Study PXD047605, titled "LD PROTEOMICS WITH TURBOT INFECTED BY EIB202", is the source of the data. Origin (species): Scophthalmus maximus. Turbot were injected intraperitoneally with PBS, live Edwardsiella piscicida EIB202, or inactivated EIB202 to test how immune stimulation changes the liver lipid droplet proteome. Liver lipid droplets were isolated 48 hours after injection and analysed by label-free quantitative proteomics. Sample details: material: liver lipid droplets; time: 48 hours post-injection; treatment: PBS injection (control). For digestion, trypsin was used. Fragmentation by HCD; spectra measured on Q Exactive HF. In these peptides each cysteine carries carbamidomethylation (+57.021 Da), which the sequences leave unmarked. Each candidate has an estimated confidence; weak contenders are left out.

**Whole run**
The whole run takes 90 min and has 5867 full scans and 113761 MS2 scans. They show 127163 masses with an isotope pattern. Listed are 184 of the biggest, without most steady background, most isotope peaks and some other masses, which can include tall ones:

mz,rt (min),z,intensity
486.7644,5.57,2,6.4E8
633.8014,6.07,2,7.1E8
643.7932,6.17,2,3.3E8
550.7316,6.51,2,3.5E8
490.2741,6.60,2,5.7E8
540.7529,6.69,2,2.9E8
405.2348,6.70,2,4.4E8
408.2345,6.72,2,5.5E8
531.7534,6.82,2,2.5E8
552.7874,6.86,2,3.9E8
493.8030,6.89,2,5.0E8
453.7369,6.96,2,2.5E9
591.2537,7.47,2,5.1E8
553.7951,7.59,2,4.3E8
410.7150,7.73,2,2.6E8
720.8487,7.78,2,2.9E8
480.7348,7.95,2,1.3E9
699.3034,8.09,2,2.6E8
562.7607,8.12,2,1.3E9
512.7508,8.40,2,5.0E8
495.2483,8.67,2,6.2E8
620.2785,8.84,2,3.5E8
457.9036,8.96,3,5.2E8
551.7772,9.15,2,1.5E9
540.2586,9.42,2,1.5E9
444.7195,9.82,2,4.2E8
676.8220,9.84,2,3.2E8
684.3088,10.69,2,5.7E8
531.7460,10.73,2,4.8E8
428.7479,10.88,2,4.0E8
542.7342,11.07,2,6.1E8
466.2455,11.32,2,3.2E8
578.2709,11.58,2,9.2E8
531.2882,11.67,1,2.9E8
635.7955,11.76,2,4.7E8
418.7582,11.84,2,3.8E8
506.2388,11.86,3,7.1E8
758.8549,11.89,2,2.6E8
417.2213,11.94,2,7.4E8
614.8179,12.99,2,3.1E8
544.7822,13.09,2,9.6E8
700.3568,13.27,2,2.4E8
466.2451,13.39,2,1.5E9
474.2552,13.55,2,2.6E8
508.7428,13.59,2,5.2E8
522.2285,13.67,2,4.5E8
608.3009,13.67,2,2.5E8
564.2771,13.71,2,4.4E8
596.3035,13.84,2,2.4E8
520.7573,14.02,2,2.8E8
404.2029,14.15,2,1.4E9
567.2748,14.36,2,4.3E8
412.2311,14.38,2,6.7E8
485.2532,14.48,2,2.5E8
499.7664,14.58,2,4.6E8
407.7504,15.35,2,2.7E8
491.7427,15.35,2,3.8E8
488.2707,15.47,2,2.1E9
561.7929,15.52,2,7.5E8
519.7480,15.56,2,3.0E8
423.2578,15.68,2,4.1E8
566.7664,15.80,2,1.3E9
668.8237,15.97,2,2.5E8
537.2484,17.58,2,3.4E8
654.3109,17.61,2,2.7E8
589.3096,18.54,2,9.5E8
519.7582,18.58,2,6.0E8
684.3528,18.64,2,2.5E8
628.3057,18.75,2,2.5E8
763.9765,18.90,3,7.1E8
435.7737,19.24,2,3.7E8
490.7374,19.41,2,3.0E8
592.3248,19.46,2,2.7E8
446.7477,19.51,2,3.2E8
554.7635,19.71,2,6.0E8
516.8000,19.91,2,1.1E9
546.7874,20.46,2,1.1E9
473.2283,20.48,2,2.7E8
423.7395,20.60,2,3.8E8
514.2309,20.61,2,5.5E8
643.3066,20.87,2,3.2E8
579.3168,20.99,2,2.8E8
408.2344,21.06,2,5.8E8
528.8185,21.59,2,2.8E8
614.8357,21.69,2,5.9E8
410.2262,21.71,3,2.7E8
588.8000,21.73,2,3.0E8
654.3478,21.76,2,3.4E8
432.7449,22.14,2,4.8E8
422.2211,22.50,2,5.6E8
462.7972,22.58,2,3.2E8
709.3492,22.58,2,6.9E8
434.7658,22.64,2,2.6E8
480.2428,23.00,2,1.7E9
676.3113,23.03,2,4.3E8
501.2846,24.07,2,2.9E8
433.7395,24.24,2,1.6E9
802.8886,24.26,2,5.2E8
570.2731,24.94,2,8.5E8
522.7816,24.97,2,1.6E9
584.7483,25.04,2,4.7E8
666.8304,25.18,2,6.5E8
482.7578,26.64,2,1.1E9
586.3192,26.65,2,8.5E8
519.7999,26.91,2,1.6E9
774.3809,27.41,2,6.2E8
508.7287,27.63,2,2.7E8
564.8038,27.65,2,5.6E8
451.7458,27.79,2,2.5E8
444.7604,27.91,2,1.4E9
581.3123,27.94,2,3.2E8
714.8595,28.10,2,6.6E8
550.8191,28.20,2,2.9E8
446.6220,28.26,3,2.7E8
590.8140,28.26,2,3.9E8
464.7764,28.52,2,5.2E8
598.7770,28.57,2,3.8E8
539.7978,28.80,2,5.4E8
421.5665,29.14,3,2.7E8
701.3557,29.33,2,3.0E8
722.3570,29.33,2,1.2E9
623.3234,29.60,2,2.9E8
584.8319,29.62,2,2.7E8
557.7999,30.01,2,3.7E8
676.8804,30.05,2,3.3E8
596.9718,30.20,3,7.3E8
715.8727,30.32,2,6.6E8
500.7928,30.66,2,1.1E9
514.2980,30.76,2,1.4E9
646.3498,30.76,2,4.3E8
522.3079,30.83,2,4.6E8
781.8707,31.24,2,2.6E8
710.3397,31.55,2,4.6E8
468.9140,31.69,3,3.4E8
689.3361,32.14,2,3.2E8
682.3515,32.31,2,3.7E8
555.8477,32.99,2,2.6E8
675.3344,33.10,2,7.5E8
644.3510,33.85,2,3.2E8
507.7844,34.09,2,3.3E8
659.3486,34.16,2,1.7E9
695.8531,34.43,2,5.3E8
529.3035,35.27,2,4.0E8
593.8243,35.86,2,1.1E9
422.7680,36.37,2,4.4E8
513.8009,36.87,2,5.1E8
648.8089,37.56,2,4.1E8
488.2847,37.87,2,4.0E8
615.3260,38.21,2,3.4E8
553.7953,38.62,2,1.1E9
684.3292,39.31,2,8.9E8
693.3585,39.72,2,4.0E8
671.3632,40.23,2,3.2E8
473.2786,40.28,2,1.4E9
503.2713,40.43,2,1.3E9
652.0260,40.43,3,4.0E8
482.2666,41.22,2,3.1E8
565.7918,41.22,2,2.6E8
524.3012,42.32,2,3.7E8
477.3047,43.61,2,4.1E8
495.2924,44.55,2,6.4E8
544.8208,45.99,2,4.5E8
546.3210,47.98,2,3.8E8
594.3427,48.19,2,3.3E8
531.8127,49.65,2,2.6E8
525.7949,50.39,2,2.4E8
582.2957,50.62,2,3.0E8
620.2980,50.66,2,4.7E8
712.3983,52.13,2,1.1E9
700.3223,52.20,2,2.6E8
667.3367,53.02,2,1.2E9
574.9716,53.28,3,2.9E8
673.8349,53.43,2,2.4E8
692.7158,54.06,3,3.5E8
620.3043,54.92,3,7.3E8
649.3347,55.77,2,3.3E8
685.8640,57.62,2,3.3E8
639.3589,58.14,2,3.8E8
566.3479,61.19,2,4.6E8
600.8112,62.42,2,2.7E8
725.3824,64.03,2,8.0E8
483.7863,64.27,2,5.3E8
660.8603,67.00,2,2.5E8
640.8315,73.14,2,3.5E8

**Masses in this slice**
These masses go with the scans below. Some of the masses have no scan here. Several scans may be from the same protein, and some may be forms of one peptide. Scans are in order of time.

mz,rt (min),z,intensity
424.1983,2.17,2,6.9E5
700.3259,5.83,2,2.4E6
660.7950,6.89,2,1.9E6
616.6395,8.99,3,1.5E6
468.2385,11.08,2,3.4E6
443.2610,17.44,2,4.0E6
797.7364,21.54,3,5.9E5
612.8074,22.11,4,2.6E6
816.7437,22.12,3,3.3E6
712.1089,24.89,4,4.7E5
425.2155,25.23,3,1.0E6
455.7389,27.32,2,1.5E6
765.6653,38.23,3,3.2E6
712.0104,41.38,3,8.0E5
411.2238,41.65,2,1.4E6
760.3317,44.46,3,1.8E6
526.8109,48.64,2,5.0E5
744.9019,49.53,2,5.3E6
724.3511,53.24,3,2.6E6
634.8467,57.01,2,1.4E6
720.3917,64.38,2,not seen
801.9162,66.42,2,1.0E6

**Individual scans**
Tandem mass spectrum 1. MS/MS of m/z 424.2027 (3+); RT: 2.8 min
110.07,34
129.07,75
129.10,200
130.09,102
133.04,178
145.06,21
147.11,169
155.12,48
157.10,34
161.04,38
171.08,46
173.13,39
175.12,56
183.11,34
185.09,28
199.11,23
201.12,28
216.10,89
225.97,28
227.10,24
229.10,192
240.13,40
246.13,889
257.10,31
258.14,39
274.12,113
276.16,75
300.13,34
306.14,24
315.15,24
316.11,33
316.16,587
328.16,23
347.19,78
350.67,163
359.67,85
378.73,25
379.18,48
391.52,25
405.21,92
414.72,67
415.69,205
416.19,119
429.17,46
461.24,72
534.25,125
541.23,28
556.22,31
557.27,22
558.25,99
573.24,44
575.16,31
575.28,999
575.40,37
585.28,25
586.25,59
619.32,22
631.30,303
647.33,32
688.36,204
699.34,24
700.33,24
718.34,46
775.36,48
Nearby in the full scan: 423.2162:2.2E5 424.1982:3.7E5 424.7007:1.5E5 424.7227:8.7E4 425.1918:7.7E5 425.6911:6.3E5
What each peak is: -
Proposed peptides: no peptide assigned

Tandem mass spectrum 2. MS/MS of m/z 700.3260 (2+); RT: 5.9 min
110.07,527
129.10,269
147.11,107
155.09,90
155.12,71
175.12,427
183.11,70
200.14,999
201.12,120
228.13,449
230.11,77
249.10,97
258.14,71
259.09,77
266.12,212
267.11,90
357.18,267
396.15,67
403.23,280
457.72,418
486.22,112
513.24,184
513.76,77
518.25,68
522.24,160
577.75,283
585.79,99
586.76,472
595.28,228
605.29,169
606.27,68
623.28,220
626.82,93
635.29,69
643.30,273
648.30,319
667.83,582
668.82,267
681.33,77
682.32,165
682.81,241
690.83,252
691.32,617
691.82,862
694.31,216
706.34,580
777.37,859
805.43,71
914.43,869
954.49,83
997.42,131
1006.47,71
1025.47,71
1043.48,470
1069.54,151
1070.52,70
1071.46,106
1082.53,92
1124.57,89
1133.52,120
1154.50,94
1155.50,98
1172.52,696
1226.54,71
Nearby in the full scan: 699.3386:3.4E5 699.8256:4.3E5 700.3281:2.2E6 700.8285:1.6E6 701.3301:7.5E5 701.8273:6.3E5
What each peak is:
175.12 y1
403.23 y3
518.25 y4
605.29 y5
706.34 y6
777.37 y7
914.43 y8
457.72 y8²⁺
1043.48 y9
522.24 y9²⁺
1172.52 y10
586.76 y10²⁺
643.30 y11²⁺
228.13 b2
357.18 b3
486.22 b4
623.28 b5
694.31 b6
997.42 b9
1025.47 y9-H2O
1154.50 y10-H2O
1155.50 y10-NH3
577.75 y10-H2O²⁺
200.14 a2
595.28 a5
691.32 precursor-H2O²⁺
691.82 precursor-NH3²⁺
249.10 internal EH-H2O
259.09 internal EE
267.11 internal EH
396.15 internal EEH
110.07 imm H
Proposed peptides: {"NIEEHATSDVER": "firm, 99%"}
Source protein: small monomeric GTPase (F2P81_004036, A0A6A4TCT8)

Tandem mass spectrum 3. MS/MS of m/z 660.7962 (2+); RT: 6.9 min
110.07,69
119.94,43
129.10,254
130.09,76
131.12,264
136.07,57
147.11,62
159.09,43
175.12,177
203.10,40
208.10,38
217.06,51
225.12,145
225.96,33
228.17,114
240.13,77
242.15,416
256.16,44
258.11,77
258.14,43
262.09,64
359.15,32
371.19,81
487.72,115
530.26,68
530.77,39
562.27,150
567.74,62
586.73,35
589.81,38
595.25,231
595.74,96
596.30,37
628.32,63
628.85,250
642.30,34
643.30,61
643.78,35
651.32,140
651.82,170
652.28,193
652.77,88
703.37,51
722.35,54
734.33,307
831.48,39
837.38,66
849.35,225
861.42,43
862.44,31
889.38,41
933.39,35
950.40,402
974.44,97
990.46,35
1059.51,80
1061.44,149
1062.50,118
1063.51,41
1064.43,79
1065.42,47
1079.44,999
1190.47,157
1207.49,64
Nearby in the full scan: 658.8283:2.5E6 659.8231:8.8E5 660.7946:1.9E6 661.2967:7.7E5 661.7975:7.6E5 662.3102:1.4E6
What each peak is:
175.12 y1
562.27 y4
734.33 y6
849.35 y7
950.40 y8
1079.44 y9
1207.49 y10
242.15 b2
371.19 b3
359.15 y6-NH3²⁺
933.39 y8-NH3
1061.44 y9-H2O
1190.47 y10-NH3
595.25 y10-H2O²⁺
595.74 y10-NH3²⁺
225.12 b2-NH3
652.28 precursor-NH3²⁺
258.11 internal QE
Proposed peptides: {"IQETDGDCNIR": "firm, 99%"}
Source protein: Chemokine interleukin-8-like domain-containing protein (F2P81_005772, A0A6A4TEP2)

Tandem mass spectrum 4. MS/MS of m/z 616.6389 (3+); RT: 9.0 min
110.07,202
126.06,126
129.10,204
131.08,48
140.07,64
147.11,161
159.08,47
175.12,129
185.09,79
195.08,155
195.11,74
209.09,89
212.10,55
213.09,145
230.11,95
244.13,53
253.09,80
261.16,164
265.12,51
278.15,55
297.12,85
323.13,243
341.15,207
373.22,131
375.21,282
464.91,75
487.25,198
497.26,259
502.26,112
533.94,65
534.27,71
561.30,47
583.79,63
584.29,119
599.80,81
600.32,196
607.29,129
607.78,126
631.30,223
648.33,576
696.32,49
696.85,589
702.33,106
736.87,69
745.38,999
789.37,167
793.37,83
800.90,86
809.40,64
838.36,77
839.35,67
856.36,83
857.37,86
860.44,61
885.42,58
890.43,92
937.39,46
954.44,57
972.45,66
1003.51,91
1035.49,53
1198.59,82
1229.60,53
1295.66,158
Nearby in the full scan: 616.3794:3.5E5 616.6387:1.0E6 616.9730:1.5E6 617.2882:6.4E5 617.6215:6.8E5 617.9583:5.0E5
What each peak is:
147.11 y1
261.16 y2
131.08 y2²⁺
487.25 y4
244.13 y4²⁺
1198.59 y10
599.80 y10²⁺
1295.66 y11
648.33 y11²⁺
696.85 y12²⁺
745.38 y13²⁺
497.26 y13³⁺
809.40 y14²⁺
129.10 y1-H2O
736.87 y13-NH3²⁺
800.90 y14-NH3²⁺
213.09 b2-H2O
341.15 b3-H2O
195.11 internal PP
212.10 internal TQ-H2O
230.11 internal TQ
696.32 internal PPKEED
Proposed peptides: {"ETQPPPPKEEDLPENK": "firm, 99%"}
Source protein: Stress-induced-phosphoprotein 1 (stip1, A0A8D3BD69)

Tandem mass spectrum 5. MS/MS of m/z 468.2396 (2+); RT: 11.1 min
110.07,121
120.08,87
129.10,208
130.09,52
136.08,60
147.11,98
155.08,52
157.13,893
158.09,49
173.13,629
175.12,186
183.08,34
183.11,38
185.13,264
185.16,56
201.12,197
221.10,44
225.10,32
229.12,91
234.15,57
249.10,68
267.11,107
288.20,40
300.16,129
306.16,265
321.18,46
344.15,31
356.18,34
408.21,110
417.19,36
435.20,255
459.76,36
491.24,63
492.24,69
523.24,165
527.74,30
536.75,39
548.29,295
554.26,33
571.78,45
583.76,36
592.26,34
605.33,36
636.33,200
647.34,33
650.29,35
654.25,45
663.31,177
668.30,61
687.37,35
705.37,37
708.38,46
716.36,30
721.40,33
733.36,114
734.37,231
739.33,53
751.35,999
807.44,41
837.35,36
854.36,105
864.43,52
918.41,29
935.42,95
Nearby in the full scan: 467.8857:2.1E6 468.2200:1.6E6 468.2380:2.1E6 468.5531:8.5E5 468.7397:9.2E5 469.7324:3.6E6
What each peak is:
147.11 y1
234.15 y2
321.18 y3
408.21 y4
523.24 y5
636.33 y6
751.35 y7
864.43 y8
185.13 b2
300.16 b3
129.10 y1-H2O
130.09 y1-NH3
157.13 a2
344.15 internal DLD
Proposed peptides: {"ALDLDSSSK": "firm, 99%"}
Source protein: Stress-induced-phosphoprotein 1 (stip1, A0A8D3BD69)
Further peaks fit a co-eluting peptide: SLEHSNADLEMR, charge 3, m/z 467.89; its peaks: y1 175.12, b2 201.12, y2 306.16, y3 435.20, y4 548.29, b5 554.26, y5 663.31, b6 668.30, b8 854.36, y8 935.42

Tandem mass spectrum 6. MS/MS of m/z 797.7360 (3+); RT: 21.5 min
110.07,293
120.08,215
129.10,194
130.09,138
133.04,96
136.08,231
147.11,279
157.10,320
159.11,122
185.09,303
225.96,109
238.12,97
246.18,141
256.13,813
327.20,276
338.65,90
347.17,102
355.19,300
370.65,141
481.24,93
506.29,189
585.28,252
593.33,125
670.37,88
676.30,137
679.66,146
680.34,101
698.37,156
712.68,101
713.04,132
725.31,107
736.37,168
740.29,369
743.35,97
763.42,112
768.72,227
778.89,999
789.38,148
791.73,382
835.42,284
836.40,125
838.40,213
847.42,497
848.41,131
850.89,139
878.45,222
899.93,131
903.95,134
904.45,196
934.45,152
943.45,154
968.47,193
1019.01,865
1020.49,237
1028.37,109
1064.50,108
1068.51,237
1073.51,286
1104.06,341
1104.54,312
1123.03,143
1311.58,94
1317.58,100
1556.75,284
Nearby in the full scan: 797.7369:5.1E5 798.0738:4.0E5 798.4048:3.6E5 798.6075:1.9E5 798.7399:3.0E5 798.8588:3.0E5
What each peak is:
147.11 y1
246.18 y2
506.29 y4
593.33 y5
878.45 y8
1556.75 y16
778.89 y16²⁺
847.42 y17²⁺
903.95 y18²⁺
968.47 y19²⁺
1019.01 y20²⁺
1068.51 y21²⁺
1104.06 y22²⁺
736.37 y22³⁺
768.72 y23³⁺
185.09 b2
256.13 b3
355.19 b4
585.28 b6
698.37 b7
835.42 b8
899.93 b19²⁺
943.45 b20²⁺
1073.51 b22²⁺
1123.03 b23²⁺
129.10 y1-H2O
130.09 y1-NH3
838.40 y17-H2O²⁺
238.12 b3-H2O
934.45 b20-H2O²⁺
1064.50 b22-H2O²⁺
157.10 a2
327.20 a4
791.73 precursor-H2O³⁺
481.24 internal TELH
110.07 imm H
136.08 imm Y
904.45 y18²⁺ isotope
Proposed peptides: {"SPAVTELHPAASTGGHGEVSPYVK": "firm, 99%"}
Source protein: Regulator of telomere elongation helicase 1 (RTEL1, A0A6A4SV20)

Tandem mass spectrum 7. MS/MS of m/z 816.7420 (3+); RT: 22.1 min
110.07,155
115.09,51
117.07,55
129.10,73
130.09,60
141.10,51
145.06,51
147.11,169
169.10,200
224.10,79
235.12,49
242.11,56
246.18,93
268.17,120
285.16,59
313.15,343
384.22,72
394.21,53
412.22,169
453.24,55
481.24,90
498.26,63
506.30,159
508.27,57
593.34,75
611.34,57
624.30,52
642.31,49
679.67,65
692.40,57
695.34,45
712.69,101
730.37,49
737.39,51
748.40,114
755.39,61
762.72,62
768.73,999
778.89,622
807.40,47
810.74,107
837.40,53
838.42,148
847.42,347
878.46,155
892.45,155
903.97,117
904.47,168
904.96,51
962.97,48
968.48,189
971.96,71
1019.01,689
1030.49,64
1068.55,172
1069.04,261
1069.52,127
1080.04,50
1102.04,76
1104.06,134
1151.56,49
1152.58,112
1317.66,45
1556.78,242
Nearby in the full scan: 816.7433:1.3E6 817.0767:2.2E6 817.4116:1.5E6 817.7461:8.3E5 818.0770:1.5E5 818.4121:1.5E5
Relative to scan 6, this peptide measures about 57.02 Da heavier. Recurring here: that scan's y16, y16²⁺, y17²⁺, y18²⁺, y19²⁺, y20²⁺, y22²⁺ and y23³⁺. Moved by the same mass: that scan's b2 to 242.11 (b3 here), b3 to 313.15 (b4 here), b4 to 412.22 (b5 here), b6 to 642.31 (b7 here), b7 to 755.39 (b8 here).
What each peak is:
147.11 y1
246.18 y2
506.30 y4
593.34 y5
692.40 y6
878.46 y8
508.27 y9²⁺
1317.66 y13
730.37 y15²⁺
1556.78 y16
778.89 y16²⁺
847.42 y17²⁺
903.97 y18²⁺
968.48 y19²⁺
1019.01 y20²⁺
1068.55 y21²⁺
1104.06 y22²⁺
1152.58 y23²⁺
768.73 y23³⁺
145.06 b2
242.11 b3
313.15 b4
412.22 b5
642.31 b7
755.39 b8
892.45 b9
971.96 b21²⁺
1102.04 b23²⁺
1151.56 b24²⁺
129.10 y1-H2O
130.09 y1-NH3
838.42 y17-H2O²⁺
224.10 b3-H2O
394.21 b5-H2O
624.30 b7-H2O
737.39 b8-H2O
962.97 b21-H2O²⁺
117.07 a2
285.16 a4
384.22 a5
810.74 precursor-H2O³⁺
141.10 internal PA-CO
169.10 internal PA
235.12 internal HP
268.17 internal PAV
481.24 internal TELH
498.26 internal PAVTE
611.34 internal PAVTEL
110.07 imm H
904.47 y18²⁺ isotope
1069.04 y21²⁺ isotope
Proposed peptides: {"GSPAVTELHPAASTGGHGEVSPYVK": "firm, 99%"}
Source protein: Regulator of telomere elongation helicase 1 (RTEL1, A0A6A4SV20)

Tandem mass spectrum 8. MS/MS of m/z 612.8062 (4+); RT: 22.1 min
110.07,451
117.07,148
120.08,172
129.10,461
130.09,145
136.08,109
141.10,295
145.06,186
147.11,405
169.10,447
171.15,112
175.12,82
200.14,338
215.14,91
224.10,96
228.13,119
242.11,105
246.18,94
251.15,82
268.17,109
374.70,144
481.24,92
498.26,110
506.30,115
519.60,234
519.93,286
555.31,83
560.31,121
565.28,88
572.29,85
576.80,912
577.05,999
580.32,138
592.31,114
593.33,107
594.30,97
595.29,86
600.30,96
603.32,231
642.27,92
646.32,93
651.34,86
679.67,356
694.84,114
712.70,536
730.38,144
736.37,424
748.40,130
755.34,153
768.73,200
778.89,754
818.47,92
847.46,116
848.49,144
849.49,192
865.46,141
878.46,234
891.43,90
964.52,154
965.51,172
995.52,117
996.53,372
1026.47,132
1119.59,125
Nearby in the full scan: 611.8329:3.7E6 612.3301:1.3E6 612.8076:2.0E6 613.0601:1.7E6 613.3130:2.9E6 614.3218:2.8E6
Same neutral mass as scan 7, at another charge and at about the same time. Recurring here: scan 7's b3, y1, y2, y4, y5, y8, y16²⁺ and y23³⁺.
What each peak is:
147.11 y1
246.18 y2
506.30 y4
593.33 y5
878.46 y8
565.28 y11²⁺
694.84 y14²⁺
778.89 y16²⁺
519.60 y16³⁺
679.67 y20³⁺
712.70 y21³⁺
736.37 y22³⁺
768.73 y23³⁺
576.80 y23⁴⁺
145.06 b2
242.11 b3
129.10 y1-H2O
130.09 y1-NH3
224.10 b3-H2O
117.07 a2
268.17 internal PAV
481.24 internal TELH
110.07 imm H
136.08 imm Y
519.93 y16³⁺ isotope
577.05 y23⁴⁺ isotope
Proposed peptides: {"GSPAVTELHPAASTGGHGEVSPYVK": "firm, 99%"}
Source protein: Regulator of telomere elongation helicase 1 (RTEL1, A0A6A4SV20)

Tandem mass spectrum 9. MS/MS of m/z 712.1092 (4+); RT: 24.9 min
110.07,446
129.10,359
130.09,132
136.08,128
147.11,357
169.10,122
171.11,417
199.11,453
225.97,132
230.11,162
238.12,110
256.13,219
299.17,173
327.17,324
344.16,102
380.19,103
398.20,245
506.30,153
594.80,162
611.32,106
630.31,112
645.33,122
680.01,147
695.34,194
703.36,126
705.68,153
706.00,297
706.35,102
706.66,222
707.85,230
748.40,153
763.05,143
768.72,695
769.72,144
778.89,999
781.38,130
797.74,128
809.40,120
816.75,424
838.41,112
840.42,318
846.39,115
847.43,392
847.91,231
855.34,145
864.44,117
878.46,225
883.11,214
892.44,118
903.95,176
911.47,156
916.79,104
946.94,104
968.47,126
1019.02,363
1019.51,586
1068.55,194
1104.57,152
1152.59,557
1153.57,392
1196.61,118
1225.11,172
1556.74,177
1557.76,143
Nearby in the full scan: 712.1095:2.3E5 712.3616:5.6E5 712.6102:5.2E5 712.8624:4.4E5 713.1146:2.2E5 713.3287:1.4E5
Compared with scan 7, the neutral mass is about 397.20 Da heavier. Shared peaks include scan 7's y8, y16²⁺, y17²⁺, y18²⁺, y19²⁺, y20²⁺, y21²⁺ and y23³⁺. Moved by the same mass: that scan's b8 to 1152.59 (b13 here).
What each peak is:
147.11 y1
506.30 y4
878.46 y8
778.89 y16²⁺
847.43 y17²⁺
903.95 y18²⁺
968.47 y19²⁺
1019.02 y20²⁺
1068.55 y21²⁺
768.72 y23³⁺
797.74 y24³⁺
816.75 y25³⁺
840.42 y26³⁺
883.11 y28³⁺
916.79 y29³⁺
199.11 b2
256.13 b3
327.17 b4
398.20 b5
809.40 b10
1152.59 b13
645.33 b14²⁺
129.10 y1-H2O
130.09 y1-NH3
838.41 y17-H2O²⁺
238.12 b3-H2O
380.19 b5-H2O
892.44 b11-H2O
171.11 a2
299.17 a4
707.85 precursor-NH3⁴⁺
169.10 internal PA
230.11 internal TGA
110.07 imm H
136.08 imm Y
1019.51 y20²⁺ isotope
Proposed peptides: {"PTGAAGSPAVTELHPAASTGGHGEVSPYVK": "firm, 99%"}
Source protein: Regulator of telomere elongation helicase 1 (RTEL1, A0A6A4SV20)

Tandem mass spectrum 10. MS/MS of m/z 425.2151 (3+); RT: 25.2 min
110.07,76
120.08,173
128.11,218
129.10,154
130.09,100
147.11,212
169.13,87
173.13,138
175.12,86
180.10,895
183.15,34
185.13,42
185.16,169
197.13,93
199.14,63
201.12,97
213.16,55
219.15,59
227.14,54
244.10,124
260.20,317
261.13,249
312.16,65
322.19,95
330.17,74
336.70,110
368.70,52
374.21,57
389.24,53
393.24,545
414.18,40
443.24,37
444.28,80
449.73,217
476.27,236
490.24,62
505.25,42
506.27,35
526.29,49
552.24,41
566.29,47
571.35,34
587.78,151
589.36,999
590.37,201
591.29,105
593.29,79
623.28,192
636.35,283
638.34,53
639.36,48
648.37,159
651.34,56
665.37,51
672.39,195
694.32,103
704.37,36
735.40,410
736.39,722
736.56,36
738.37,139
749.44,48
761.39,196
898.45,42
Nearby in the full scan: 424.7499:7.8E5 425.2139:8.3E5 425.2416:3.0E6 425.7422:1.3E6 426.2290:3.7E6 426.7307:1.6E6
What each peak is:
175.12 y1
490.24 y3
591.29 y4
704.37 y5
761.39 y6
898.45 y7
449.73 y7²⁺
587.78 y9²⁺
505.25 y8-H2O²⁺
219.15 a2
110.07 imm H
120.08 imm F
Proposed peptides: {"VFEHGITWER": "good, 90%"}
Source protein: Bcl-2 Bcl-2 homology region 1-3 domain-containing protein (LOC118289010, A0A8D3D1H1)

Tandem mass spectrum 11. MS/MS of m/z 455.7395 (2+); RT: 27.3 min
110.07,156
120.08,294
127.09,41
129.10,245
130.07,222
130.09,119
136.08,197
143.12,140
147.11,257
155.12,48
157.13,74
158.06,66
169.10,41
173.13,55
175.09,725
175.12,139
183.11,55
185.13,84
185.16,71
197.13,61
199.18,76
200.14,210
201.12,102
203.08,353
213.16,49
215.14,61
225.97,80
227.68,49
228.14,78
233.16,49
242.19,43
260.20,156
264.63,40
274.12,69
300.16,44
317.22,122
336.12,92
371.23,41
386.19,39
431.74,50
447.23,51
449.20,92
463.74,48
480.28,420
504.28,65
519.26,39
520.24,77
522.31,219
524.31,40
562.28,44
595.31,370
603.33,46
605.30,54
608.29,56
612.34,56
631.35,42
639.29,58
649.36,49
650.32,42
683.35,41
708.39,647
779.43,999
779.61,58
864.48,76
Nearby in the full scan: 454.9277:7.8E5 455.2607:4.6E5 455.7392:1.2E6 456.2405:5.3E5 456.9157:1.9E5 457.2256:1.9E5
What each peak is:
147.11 y1
260.20 y2
317.22 y3
480.28 y4
595.31 y5
708.39 y6
779.43 y7
203.08 b2
129.10 y1-H2O
130.09 y1-NH3
242.19 y2-H2O
175.09 a2
157.13 internal AI-CO
185.13 internal AI
300.16 internal AID
336.12 internal DYG
449.20 internal IDYG
136.08 imm Y
Proposed peptides: {"MAIDYGIK": "firm, 99%"}
Source protein: small monomeric GTPase (F2P81_004036, A0A6A4TCT8)

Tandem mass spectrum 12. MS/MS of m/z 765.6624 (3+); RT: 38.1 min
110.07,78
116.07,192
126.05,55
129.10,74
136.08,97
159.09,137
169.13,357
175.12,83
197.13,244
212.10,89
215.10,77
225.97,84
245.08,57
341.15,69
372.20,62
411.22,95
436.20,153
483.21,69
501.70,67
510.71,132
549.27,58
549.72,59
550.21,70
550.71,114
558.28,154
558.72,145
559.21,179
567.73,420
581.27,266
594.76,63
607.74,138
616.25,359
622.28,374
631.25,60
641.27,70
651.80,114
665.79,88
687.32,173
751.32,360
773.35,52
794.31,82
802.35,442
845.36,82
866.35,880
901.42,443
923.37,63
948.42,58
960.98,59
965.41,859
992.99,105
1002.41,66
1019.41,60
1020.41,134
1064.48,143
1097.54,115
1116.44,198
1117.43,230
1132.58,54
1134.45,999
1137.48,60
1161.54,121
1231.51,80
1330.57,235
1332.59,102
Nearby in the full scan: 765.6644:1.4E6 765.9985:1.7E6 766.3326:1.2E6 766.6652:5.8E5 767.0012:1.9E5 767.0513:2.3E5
What each peak is:
175.12 y1
436.20 y3
622.28 y4
751.32 y5
866.35 y6
965.41 y7
483.21 y7²⁺
1064.48 y8
1161.54 y9
581.27 y9²⁺
212.10 b2
341.15 b3
641.27 b5
845.36 b7
1019.41 b9
1134.45 b10
567.73 b10²⁺
1231.51 b11
616.25 b11²⁺
1330.57 b12
665.79 b12²⁺
372.20 y3-CH4SO
558.28 y4-CH4SO
687.32 y5-CH4SO
802.35 y6-CH4SO
901.42 y7-CH4SO
1097.54 y9-CH4SO
549.27 y9-CH4SO²⁺
501.70 b9-NH3²⁺
1116.44 b10-H2O
1117.43 b10-NH3
558.72 b10-H2O²⁺
559.21 b10-NH3²⁺
607.74 b11-NH3²⁺
169.13 internal PV-CO
197.13 internal PV
215.10 internal VD
245.08 internal DE
411.22 internal DPVV
110.07 imm H
136.08 imm Y
159.09 imm W
Proposed peptides: {"NPEYHGFSSDPVVDEWNM(+15.99)R": "firm, 99%"}
Source protein: Regulator of telomere elongation helicase 1 (RTEL1, A0A6A4SV20)

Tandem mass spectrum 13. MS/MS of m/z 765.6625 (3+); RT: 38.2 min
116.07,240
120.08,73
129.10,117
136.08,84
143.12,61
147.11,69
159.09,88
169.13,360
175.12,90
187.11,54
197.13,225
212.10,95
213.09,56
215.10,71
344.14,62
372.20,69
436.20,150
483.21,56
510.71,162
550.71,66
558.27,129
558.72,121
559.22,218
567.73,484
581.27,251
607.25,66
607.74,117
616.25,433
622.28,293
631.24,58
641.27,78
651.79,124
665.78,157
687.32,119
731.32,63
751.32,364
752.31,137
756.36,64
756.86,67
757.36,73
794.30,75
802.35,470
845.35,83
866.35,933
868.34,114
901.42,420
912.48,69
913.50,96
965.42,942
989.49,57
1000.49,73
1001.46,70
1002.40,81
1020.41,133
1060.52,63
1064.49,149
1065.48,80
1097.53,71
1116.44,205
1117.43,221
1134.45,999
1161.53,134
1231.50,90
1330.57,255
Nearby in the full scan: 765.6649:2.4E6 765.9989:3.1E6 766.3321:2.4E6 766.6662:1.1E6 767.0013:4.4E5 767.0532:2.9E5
The same precursor as scan 12 and at about the same time. Shared peaks include that scan's y4, y5, y6, y7, y7²⁺, y8, y9 and y9²⁺.
What each peak is:
175.12 y1
436.20 y3
622.28 y4
751.32 y5
866.35 y6
965.42 y7
483.21 y7²⁺
1064.49 y8
1161.53 y9
581.27 y9²⁺
212.10 b2
641.27 b5
845.35 b7
1134.45 b10
567.73 b10²⁺
1231.50 b11
616.25 b11²⁺
1330.57 b12
665.78 b12²⁺
372.20 y3-CH4SO
558.27 y4-CH4SO
687.32 y5-CH4SO
802.35 y6-CH4SO
901.42 y7-CH4SO
1000.49 y8-CH4SO
1097.53 y9-CH4SO
1002.40 b9-NH3
1116.44 b10-H2O
558.72 b10-H2O²⁺
559.22 b10-NH3²⁺
607.25 b11-H2O²⁺
607.74 b11-NH3²⁺
169.13 internal PV-CO
187.11 internal VD-CO
197.13 internal PV
213.09 internal DP
215.10 internal VD
344.14 internal VDE
731.32 internal PEYHGF
120.08 imm F
136.08 imm Y
159.09 imm W
1117.43 b10-H2O isotope
Proposed peptides: {"NPEYHGFSSDPVVDEWNM(+15.99)R": "firm, 99%"}
Source protein: Regulator of telomere elongation helicase 1 (RTEL1, A0A6A4SV20)

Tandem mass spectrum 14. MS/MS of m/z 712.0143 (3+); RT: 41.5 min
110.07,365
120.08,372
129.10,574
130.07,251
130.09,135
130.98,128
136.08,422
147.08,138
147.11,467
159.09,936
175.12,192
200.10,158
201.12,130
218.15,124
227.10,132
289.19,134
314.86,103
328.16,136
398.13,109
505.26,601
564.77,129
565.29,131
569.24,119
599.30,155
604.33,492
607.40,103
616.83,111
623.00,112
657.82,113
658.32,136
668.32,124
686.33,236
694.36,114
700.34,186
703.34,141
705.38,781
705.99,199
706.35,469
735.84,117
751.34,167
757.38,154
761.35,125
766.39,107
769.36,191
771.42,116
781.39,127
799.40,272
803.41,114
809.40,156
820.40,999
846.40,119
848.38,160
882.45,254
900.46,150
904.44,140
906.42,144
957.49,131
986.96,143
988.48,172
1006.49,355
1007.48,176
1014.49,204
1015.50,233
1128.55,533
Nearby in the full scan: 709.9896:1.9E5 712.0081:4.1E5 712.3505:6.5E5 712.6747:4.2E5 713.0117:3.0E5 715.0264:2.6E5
What each peak is:
147.11 y1
218.15 y2
289.19 y3
505.26 y5
604.33 y6
705.38 y7
820.40 y8
1006.49 y9
668.32 y13²⁺
599.30 b6
686.33 b7
799.40 b8
900.46 b9
957.49 b10
1014.49 b11
1128.55 b12
564.77 b12²⁺
657.82 b13²⁺
129.10 y1-H2O
130.09 y1-NH3
201.12 y2-NH3
988.48 y9-H2O
781.39 b8-H2O
882.45 b9-H2O
771.42 a8
706.35 precursor-NH3³⁺
110.07 imm H
120.08 imm F
159.09 imm W
Proposed peptides: {"IGSGHFSLTGGNWDTVSEAAK": "firm, 99%"}
Source protein: Ribosomal protein S6 kinase (rps6ka1, A0A8D3DH80)

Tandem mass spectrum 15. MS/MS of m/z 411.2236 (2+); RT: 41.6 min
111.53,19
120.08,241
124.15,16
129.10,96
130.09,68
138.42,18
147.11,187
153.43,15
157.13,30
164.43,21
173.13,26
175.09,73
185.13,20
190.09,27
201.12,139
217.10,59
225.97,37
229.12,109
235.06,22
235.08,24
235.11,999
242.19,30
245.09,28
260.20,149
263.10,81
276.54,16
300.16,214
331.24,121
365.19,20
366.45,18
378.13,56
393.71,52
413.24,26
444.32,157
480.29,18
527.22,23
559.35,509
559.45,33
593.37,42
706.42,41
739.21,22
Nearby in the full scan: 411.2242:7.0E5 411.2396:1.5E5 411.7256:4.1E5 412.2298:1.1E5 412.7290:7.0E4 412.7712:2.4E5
What each peak is:
147.11 y1
260.20 y2
331.24 y3
444.32 y4
559.35 y5
706.42 y6
263.10 b2
378.13 b3
129.10 y1-H2O
130.09 y1-NH3
242.19 y2-H2O
245.09 b2-H2O
235.11 a2
157.13 internal LA-CO
185.13 internal LA
201.12 internal DL-CO
229.12 internal DL
300.16 internal DLA
413.24 internal DLAL
120.08 imm F
Proposed peptides: {"DFDLALK": "firm, 99%"}
Source protein: Stress-induced-phosphoprotein 1 (stip1, A0A8D3BD69)

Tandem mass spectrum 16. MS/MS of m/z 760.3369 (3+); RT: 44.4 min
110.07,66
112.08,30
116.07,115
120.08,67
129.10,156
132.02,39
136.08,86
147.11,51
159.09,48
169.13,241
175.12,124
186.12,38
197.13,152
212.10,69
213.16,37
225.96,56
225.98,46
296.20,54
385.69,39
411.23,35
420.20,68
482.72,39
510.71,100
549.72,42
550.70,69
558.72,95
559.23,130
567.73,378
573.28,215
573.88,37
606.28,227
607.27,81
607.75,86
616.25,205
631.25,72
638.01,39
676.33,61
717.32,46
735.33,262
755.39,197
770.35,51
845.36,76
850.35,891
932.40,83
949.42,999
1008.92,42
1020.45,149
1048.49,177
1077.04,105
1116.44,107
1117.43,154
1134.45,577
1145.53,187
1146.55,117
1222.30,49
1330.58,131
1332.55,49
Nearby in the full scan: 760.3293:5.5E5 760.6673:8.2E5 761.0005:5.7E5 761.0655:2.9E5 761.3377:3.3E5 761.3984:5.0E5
Against scan 12, the neutral mass is about 15.98 Da lighter. Recurring here: that scan's b2, b7, b10, b10²⁺, b11²⁺, b12 and y1. Moved by the same mass, divided by the ion's charge: that scan's y4 to 606.28, y6 to 850.35, y7 to 949.42, y8 to 1048.49, y9²⁺ to 573.28.
What each peak is:
175.12 y1
420.20 y3
606.28 y4
735.33 y5
850.35 y6
949.42 y7
1048.49 y8
573.28 y9²⁺
212.10 b2
845.36 b7
932.40 b8
1134.45 b10
567.73 b10²⁺
616.25 b11²⁺
1330.58 b12
717.32 y5-H2O
1116.44 b10-H2O
1117.43 b10-NH3
558.72 b10-H2O²⁺
607.75 b11-NH3²⁺
169.13 internal PV-CO
197.13 internal PV
296.20 internal PVV
411.23 internal DPVV
110.07 imm H
120.08 imm F
136.08 imm Y
159.09 imm W
559.23 b10-H2O²⁺ isotope
Proposed peptides: {"NPEYHGFSSDPVVDEWNMR": "good, 90%"}
Source protein: Regulator of telomere elongation helicase 1 (RTEL1, A0A6A4SV20)

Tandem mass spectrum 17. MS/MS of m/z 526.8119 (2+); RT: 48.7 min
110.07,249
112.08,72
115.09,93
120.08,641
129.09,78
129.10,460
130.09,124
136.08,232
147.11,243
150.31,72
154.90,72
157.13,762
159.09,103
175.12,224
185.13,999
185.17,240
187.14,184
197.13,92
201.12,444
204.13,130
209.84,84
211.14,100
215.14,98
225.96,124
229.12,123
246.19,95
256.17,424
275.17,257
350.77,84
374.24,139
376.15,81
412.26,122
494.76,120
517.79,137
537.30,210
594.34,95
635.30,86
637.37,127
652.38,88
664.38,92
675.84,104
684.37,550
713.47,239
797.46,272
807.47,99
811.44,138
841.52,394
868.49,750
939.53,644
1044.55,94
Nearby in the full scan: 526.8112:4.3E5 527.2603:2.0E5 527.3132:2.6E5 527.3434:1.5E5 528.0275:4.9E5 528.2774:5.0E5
What each peak is:
147.11 y1
204.13 y2
275.17 y3
374.24 y4
537.30 y5
684.37 y6
797.46 y7
868.49 y8
939.53 y9
185.13 b2
256.17 b3
129.10 y1-H2O
130.09 y1-NH3
157.13 a2
120.08 imm F
136.08 imm Y
Proposed peptides: {"IAALFYVAGK": "firm, 99%"}
Source protein: Bcl-2 Bcl-2 homology region 1-3 domain-containing protein (LOC118289010, A0A8D3D1H1)

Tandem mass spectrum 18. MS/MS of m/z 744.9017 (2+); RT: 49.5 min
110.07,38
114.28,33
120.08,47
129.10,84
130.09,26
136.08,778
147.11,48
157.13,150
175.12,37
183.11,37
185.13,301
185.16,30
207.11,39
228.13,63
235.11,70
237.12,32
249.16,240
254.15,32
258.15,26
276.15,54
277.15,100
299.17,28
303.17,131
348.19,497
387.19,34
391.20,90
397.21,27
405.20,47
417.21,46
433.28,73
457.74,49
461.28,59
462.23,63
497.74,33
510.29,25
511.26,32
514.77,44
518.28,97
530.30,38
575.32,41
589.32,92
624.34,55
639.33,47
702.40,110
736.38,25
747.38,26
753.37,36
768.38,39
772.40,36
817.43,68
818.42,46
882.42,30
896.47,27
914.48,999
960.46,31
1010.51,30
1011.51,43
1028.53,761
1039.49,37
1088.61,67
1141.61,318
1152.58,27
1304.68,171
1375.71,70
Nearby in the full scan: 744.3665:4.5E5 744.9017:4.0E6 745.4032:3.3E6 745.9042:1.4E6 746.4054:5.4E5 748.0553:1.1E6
What each peak is:
147.11 y1
276.15 y2
405.20 y3
518.28 y4
589.32 y5
702.40 y6
817.43 y7
914.48 y8
457.74 y8²⁺
1028.53 y9
514.77 y9²⁺
1141.61 y10
1304.68 y11
1375.71 y12
185.13 b2
348.19 b3
461.28 b4
575.32 b5
129.10 y1-H2O
130.09 y1-NH3
258.15 y2-H2O
387.19 y3-H2O
896.47 y8-H2O
1010.51 y9-H2O
1011.51 y9-NH3
157.13 a2
433.28 a4
207.11 internal AY-CO
228.13 internal IN
235.11 internal AY
249.16 internal YI-CO
277.15 internal YI
391.20 internal YIN
397.21 internal PDLA
462.23 internal AYIN
510.29 internal PDLAL
639.33 internal PDLALE
136.08 imm Y
Proposed peptides: {"IAYINPDLALEEK": "firm, 99%"}
Source protein: Stress-induced-phosphoprotein 1 (stip1, A0A8D3BD69)

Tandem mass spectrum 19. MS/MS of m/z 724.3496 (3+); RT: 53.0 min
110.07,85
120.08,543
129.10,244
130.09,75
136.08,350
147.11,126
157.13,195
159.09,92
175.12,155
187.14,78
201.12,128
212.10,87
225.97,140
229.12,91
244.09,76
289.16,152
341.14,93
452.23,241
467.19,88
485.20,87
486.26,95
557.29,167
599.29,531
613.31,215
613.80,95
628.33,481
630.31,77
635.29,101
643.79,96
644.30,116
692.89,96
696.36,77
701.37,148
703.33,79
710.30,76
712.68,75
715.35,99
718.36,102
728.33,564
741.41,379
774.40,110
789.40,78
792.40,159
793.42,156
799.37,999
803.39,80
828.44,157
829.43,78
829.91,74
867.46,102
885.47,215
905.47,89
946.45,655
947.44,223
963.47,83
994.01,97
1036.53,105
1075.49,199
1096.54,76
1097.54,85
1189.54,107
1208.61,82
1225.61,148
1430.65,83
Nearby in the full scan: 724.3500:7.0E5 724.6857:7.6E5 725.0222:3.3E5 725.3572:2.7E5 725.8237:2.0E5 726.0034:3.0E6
What each peak is:
175.12 y1
289.16 y2
452.23 y3
599.29 y4
728.33 y5
799.37 y6
946.45 y7
1075.49 y8
1189.54 y9
643.79 y10²⁺
1430.65 y12
486.26 b4
557.29 b5
628.33 b6
741.41 b7
828.44 b8
885.47 b9
1225.61 b12
613.31 b12²⁺
635.29 y10-NH3²⁺
867.46 b9-H2O
718.36 precursor-H2O³⁺
201.12 internal IS
212.10 internal PN
244.09 internal NE
341.14 internal PNE
120.08 imm F
136.08 imm Y
Proposed peptides: {"KDELAAISGPNEFAEFYNR": "firm, 99%"}
Source protein: Putative splicing factor 3A subunit 3 (sf3a3, A0A2U9BLA7)

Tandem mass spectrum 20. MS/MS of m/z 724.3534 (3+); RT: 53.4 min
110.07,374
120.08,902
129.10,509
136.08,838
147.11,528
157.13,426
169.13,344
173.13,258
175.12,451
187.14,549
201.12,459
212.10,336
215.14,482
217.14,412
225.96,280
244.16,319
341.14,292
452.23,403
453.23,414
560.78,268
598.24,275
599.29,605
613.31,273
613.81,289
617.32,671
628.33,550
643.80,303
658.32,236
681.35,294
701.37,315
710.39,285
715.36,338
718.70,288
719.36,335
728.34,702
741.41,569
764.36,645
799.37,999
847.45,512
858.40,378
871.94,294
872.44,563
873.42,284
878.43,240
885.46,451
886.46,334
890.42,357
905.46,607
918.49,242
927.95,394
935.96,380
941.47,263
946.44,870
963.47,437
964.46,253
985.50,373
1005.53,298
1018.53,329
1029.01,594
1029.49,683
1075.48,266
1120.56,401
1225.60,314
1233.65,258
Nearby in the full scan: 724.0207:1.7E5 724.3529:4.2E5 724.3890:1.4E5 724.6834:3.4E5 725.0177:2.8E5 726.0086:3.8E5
The same precursor as scan 19 and at about the same time. Shared peaks include scan 19's y1, y3, y4, y5, y6, y7, y8 and y10²⁺.
What each peak is:
175.12 y1
452.23 y3
599.29 y4
728.34 y5
799.37 y6
946.44 y7
1075.48 y8
643.80 y10²⁺
964.46 y17²⁺
628.33 b6
741.41 b7
885.46 b9
1225.60 b12
613.31 b12²⁺
341.14 internal PNE
120.08 imm F
136.08 imm Y
613.81 b12²⁺ isotope
Proposed peptides: {"KDELAAISGPNEFAEFYNR": "firm, 99%"}
Source protein: Putative splicing factor 3A subunit 3 (sf3a3, A0A2U9BLA7)

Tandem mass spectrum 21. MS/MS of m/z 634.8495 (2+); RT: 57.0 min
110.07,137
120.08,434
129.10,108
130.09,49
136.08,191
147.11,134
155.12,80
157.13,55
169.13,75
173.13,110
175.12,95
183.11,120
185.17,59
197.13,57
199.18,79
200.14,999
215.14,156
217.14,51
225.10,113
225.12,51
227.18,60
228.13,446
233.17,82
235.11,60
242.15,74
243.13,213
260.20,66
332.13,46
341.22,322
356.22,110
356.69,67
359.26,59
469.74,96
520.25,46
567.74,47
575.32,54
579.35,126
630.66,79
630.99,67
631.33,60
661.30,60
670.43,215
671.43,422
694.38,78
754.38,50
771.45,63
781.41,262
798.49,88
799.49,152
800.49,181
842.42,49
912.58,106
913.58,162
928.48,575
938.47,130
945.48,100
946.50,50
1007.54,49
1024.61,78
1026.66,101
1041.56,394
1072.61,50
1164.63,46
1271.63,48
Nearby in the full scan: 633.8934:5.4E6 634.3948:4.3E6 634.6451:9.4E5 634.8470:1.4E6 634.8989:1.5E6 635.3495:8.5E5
What each peak is:
147.11 y1
260.20 y2
359.26 y3
579.35 y5
694.38 y6
781.41 y7
928.48 y8
1041.56 y9
228.13 b2
341.22 b3
575.32 b5
129.10 y1-H2O
130.09 y1-NH3
200.14 a2
199.18 internal LL-CO
227.18 internal LL
235.11 internal FS
120.08 imm F
136.08 imm Y
Proposed peptides: {"NLLFSDGYVLK": "firm, 99%"}
Source protein: Ribosomal protein S6 kinase (rps6ka1, A0A8D3DH80)

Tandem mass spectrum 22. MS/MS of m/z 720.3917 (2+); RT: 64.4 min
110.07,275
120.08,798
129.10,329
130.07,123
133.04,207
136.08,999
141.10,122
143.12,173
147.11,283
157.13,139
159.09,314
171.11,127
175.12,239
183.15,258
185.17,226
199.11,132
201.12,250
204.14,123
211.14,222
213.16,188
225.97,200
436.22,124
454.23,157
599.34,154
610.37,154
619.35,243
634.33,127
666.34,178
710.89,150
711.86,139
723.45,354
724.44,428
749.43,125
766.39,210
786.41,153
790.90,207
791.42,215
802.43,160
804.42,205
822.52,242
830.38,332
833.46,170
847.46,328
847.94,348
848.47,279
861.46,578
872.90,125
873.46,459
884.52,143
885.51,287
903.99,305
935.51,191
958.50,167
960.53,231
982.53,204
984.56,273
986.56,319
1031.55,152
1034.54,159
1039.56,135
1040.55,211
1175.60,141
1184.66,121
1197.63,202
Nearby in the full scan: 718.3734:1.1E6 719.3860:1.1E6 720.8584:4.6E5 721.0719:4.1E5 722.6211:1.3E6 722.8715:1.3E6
What each peak is:
147.11 y1
802.43 y7
873.46 y8
986.56 y9
454.23 b4
129.10 y1-H2O
436.22 b4-H2O
711.86 precursor-NH3²⁺
Proposed peptides: {"ENPLLAEVEALNK": "good, 90%"}
Source protein: Ankyrin repeat and MYND domain-containing protein 2 (F2P81_016513, A0A6A4SIC2)

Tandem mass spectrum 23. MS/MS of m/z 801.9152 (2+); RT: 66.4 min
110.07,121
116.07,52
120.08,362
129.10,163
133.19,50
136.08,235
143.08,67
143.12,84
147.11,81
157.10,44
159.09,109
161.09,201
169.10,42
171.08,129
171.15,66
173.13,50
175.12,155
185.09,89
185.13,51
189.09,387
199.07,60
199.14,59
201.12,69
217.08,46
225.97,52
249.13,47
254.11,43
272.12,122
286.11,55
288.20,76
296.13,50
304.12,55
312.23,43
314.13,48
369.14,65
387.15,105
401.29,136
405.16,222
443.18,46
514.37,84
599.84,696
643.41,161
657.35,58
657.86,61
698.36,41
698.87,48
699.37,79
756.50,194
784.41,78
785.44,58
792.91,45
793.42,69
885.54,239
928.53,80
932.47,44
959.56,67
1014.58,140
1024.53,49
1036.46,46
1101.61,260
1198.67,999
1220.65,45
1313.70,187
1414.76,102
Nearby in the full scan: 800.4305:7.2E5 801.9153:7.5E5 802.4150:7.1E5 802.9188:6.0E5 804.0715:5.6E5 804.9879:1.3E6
What each peak is:
175.12 y1
288.20 y2
401.29 y3
514.37 y4
643.41 y5
756.50 y6
885.54 y7
1014.58 y8
1101.61 y9
1198.67 y10
599.84 y10²⁺
1313.70 y11
657.35 y11²⁺
1414.76 y12
189.09 b2
405.16 b4
698.87 y12-H2O²⁺
699.37 y12-NH3²⁺
171.08 b2-H2O
272.12 b3-H2O
387.15 b4-H2O
161.09 a2
792.91 precursor-H2O²⁺
157.10 internal PS-CO
185.09 internal PS
199.07 internal TD-H2O
217.08 internal TD
286.11 internal STD-H2O
296.13 internal TDP-H2O
304.12 internal STD
314.13 internal TDP
443.18 internal PSEE
657.86 y11²⁺ isotope
793.42 precursor-H2O²⁺ isotope
Proposed peptides: {"TSTDPSEEIEILLR": "firm, 99%"}
Source protein: Ribosomal protein S6 kinase (rps6ka1, A0A8D3DH80)

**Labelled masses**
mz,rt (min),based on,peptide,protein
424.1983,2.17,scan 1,unknown,-
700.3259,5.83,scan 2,NIEEHATSDVER,small monomeric GTPase (A0A6A4TCT8)
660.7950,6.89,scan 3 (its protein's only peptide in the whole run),IQETDGDCNIR,Chemokine interleukin-8-like domain-containing protein (A0A6A4TEP2) (rests on one peptide)
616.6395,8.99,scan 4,ETQPPPPKEEDLPENK,stip1
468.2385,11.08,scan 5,ALDLDSSSK,stip1
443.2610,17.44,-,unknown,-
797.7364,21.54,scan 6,SPAVTELHPAASTGGHGEVSPYVK,RTEL1
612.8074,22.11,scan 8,GSPAVTELHPAASTGGHGEVSPYVK,RTEL1
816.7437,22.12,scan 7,GSPAVTELHPAASTGGHGEVSPYVK,RTEL1
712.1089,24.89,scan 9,PTGAAGSPAVTELHPAASTGGHGEVSPYVK,RTEL1
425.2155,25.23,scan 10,VFEHGITWER,Bcl-2 Bcl-2 homology region 1-3 domain-containing protein (A0A8D3D1H1)
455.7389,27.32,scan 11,MAIDYGIK,small monomeric GTPase (A0A6A4TCT8)
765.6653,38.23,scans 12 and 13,NPEYHGFSSDPVVDEWNM(+15.99)R,RTEL1
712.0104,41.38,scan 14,IGSGHFSLTGGNWDTVSEAAK,rps6ka1
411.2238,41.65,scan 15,DFDLALK,stip1
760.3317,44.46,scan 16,NPEYHGFSSDPVVDEWNMR,RTEL1
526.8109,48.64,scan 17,IAALFYVAGK,Bcl-2 Bcl-2 homology region 1-3 domain-containing protein (A0A8D3D1H1)
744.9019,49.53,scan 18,IAYINPDLALEEK,stip1
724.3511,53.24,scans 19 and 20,KDELAAISGPNEFAEFYNR,sf3a3
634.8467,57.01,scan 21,NLLFSDGYVLK,rps6ka1
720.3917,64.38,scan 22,ENPLLAEVEALNK,Ankyrin repeat and MYND domain-containing protein 2 (A0A6A4SIC2)
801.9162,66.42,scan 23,TSTDPSEEIEILLR,rps6ka1

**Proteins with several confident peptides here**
- Scans 2 and 11: 2 peptides of small monomeric GTPase (F2P81_004036, A0A6A4TCT8). These scans cover residues 105-116 and 139-146 of its 231 residues.
- Scans 4, 5, 15 and 18: 4 peptides of Stress-induced-phosphoprotein 1 (stip1, A0A8D3BD69). These scans cover residues 262-277, 295-301, 407-419 and 509-517 of its 598 residues.
- Scans 6, 7, 8, 9, 12, 13 and 16: 4 peptides of Regulator of telomere elongation helicase 1 (RTEL1, A0A6A4SV20). These scans cover residues 29-77 of its 1238 residues.
- Scans 10 and 17: 2 peptides of Bcl-2 Bcl-2 homology region 1-3 domain-containing protein (LOC118289010, A0A8D3D1H1). These scans cover residues 131-150 of its 234 residues.
- Scans 14, 21 and 23: 3 peptides of Ribosomal protein S6 kinase (rps6ka1, A0A8D3DH80). These scans cover residues 463-473, 504-517 and 681-701 of its 787 residues.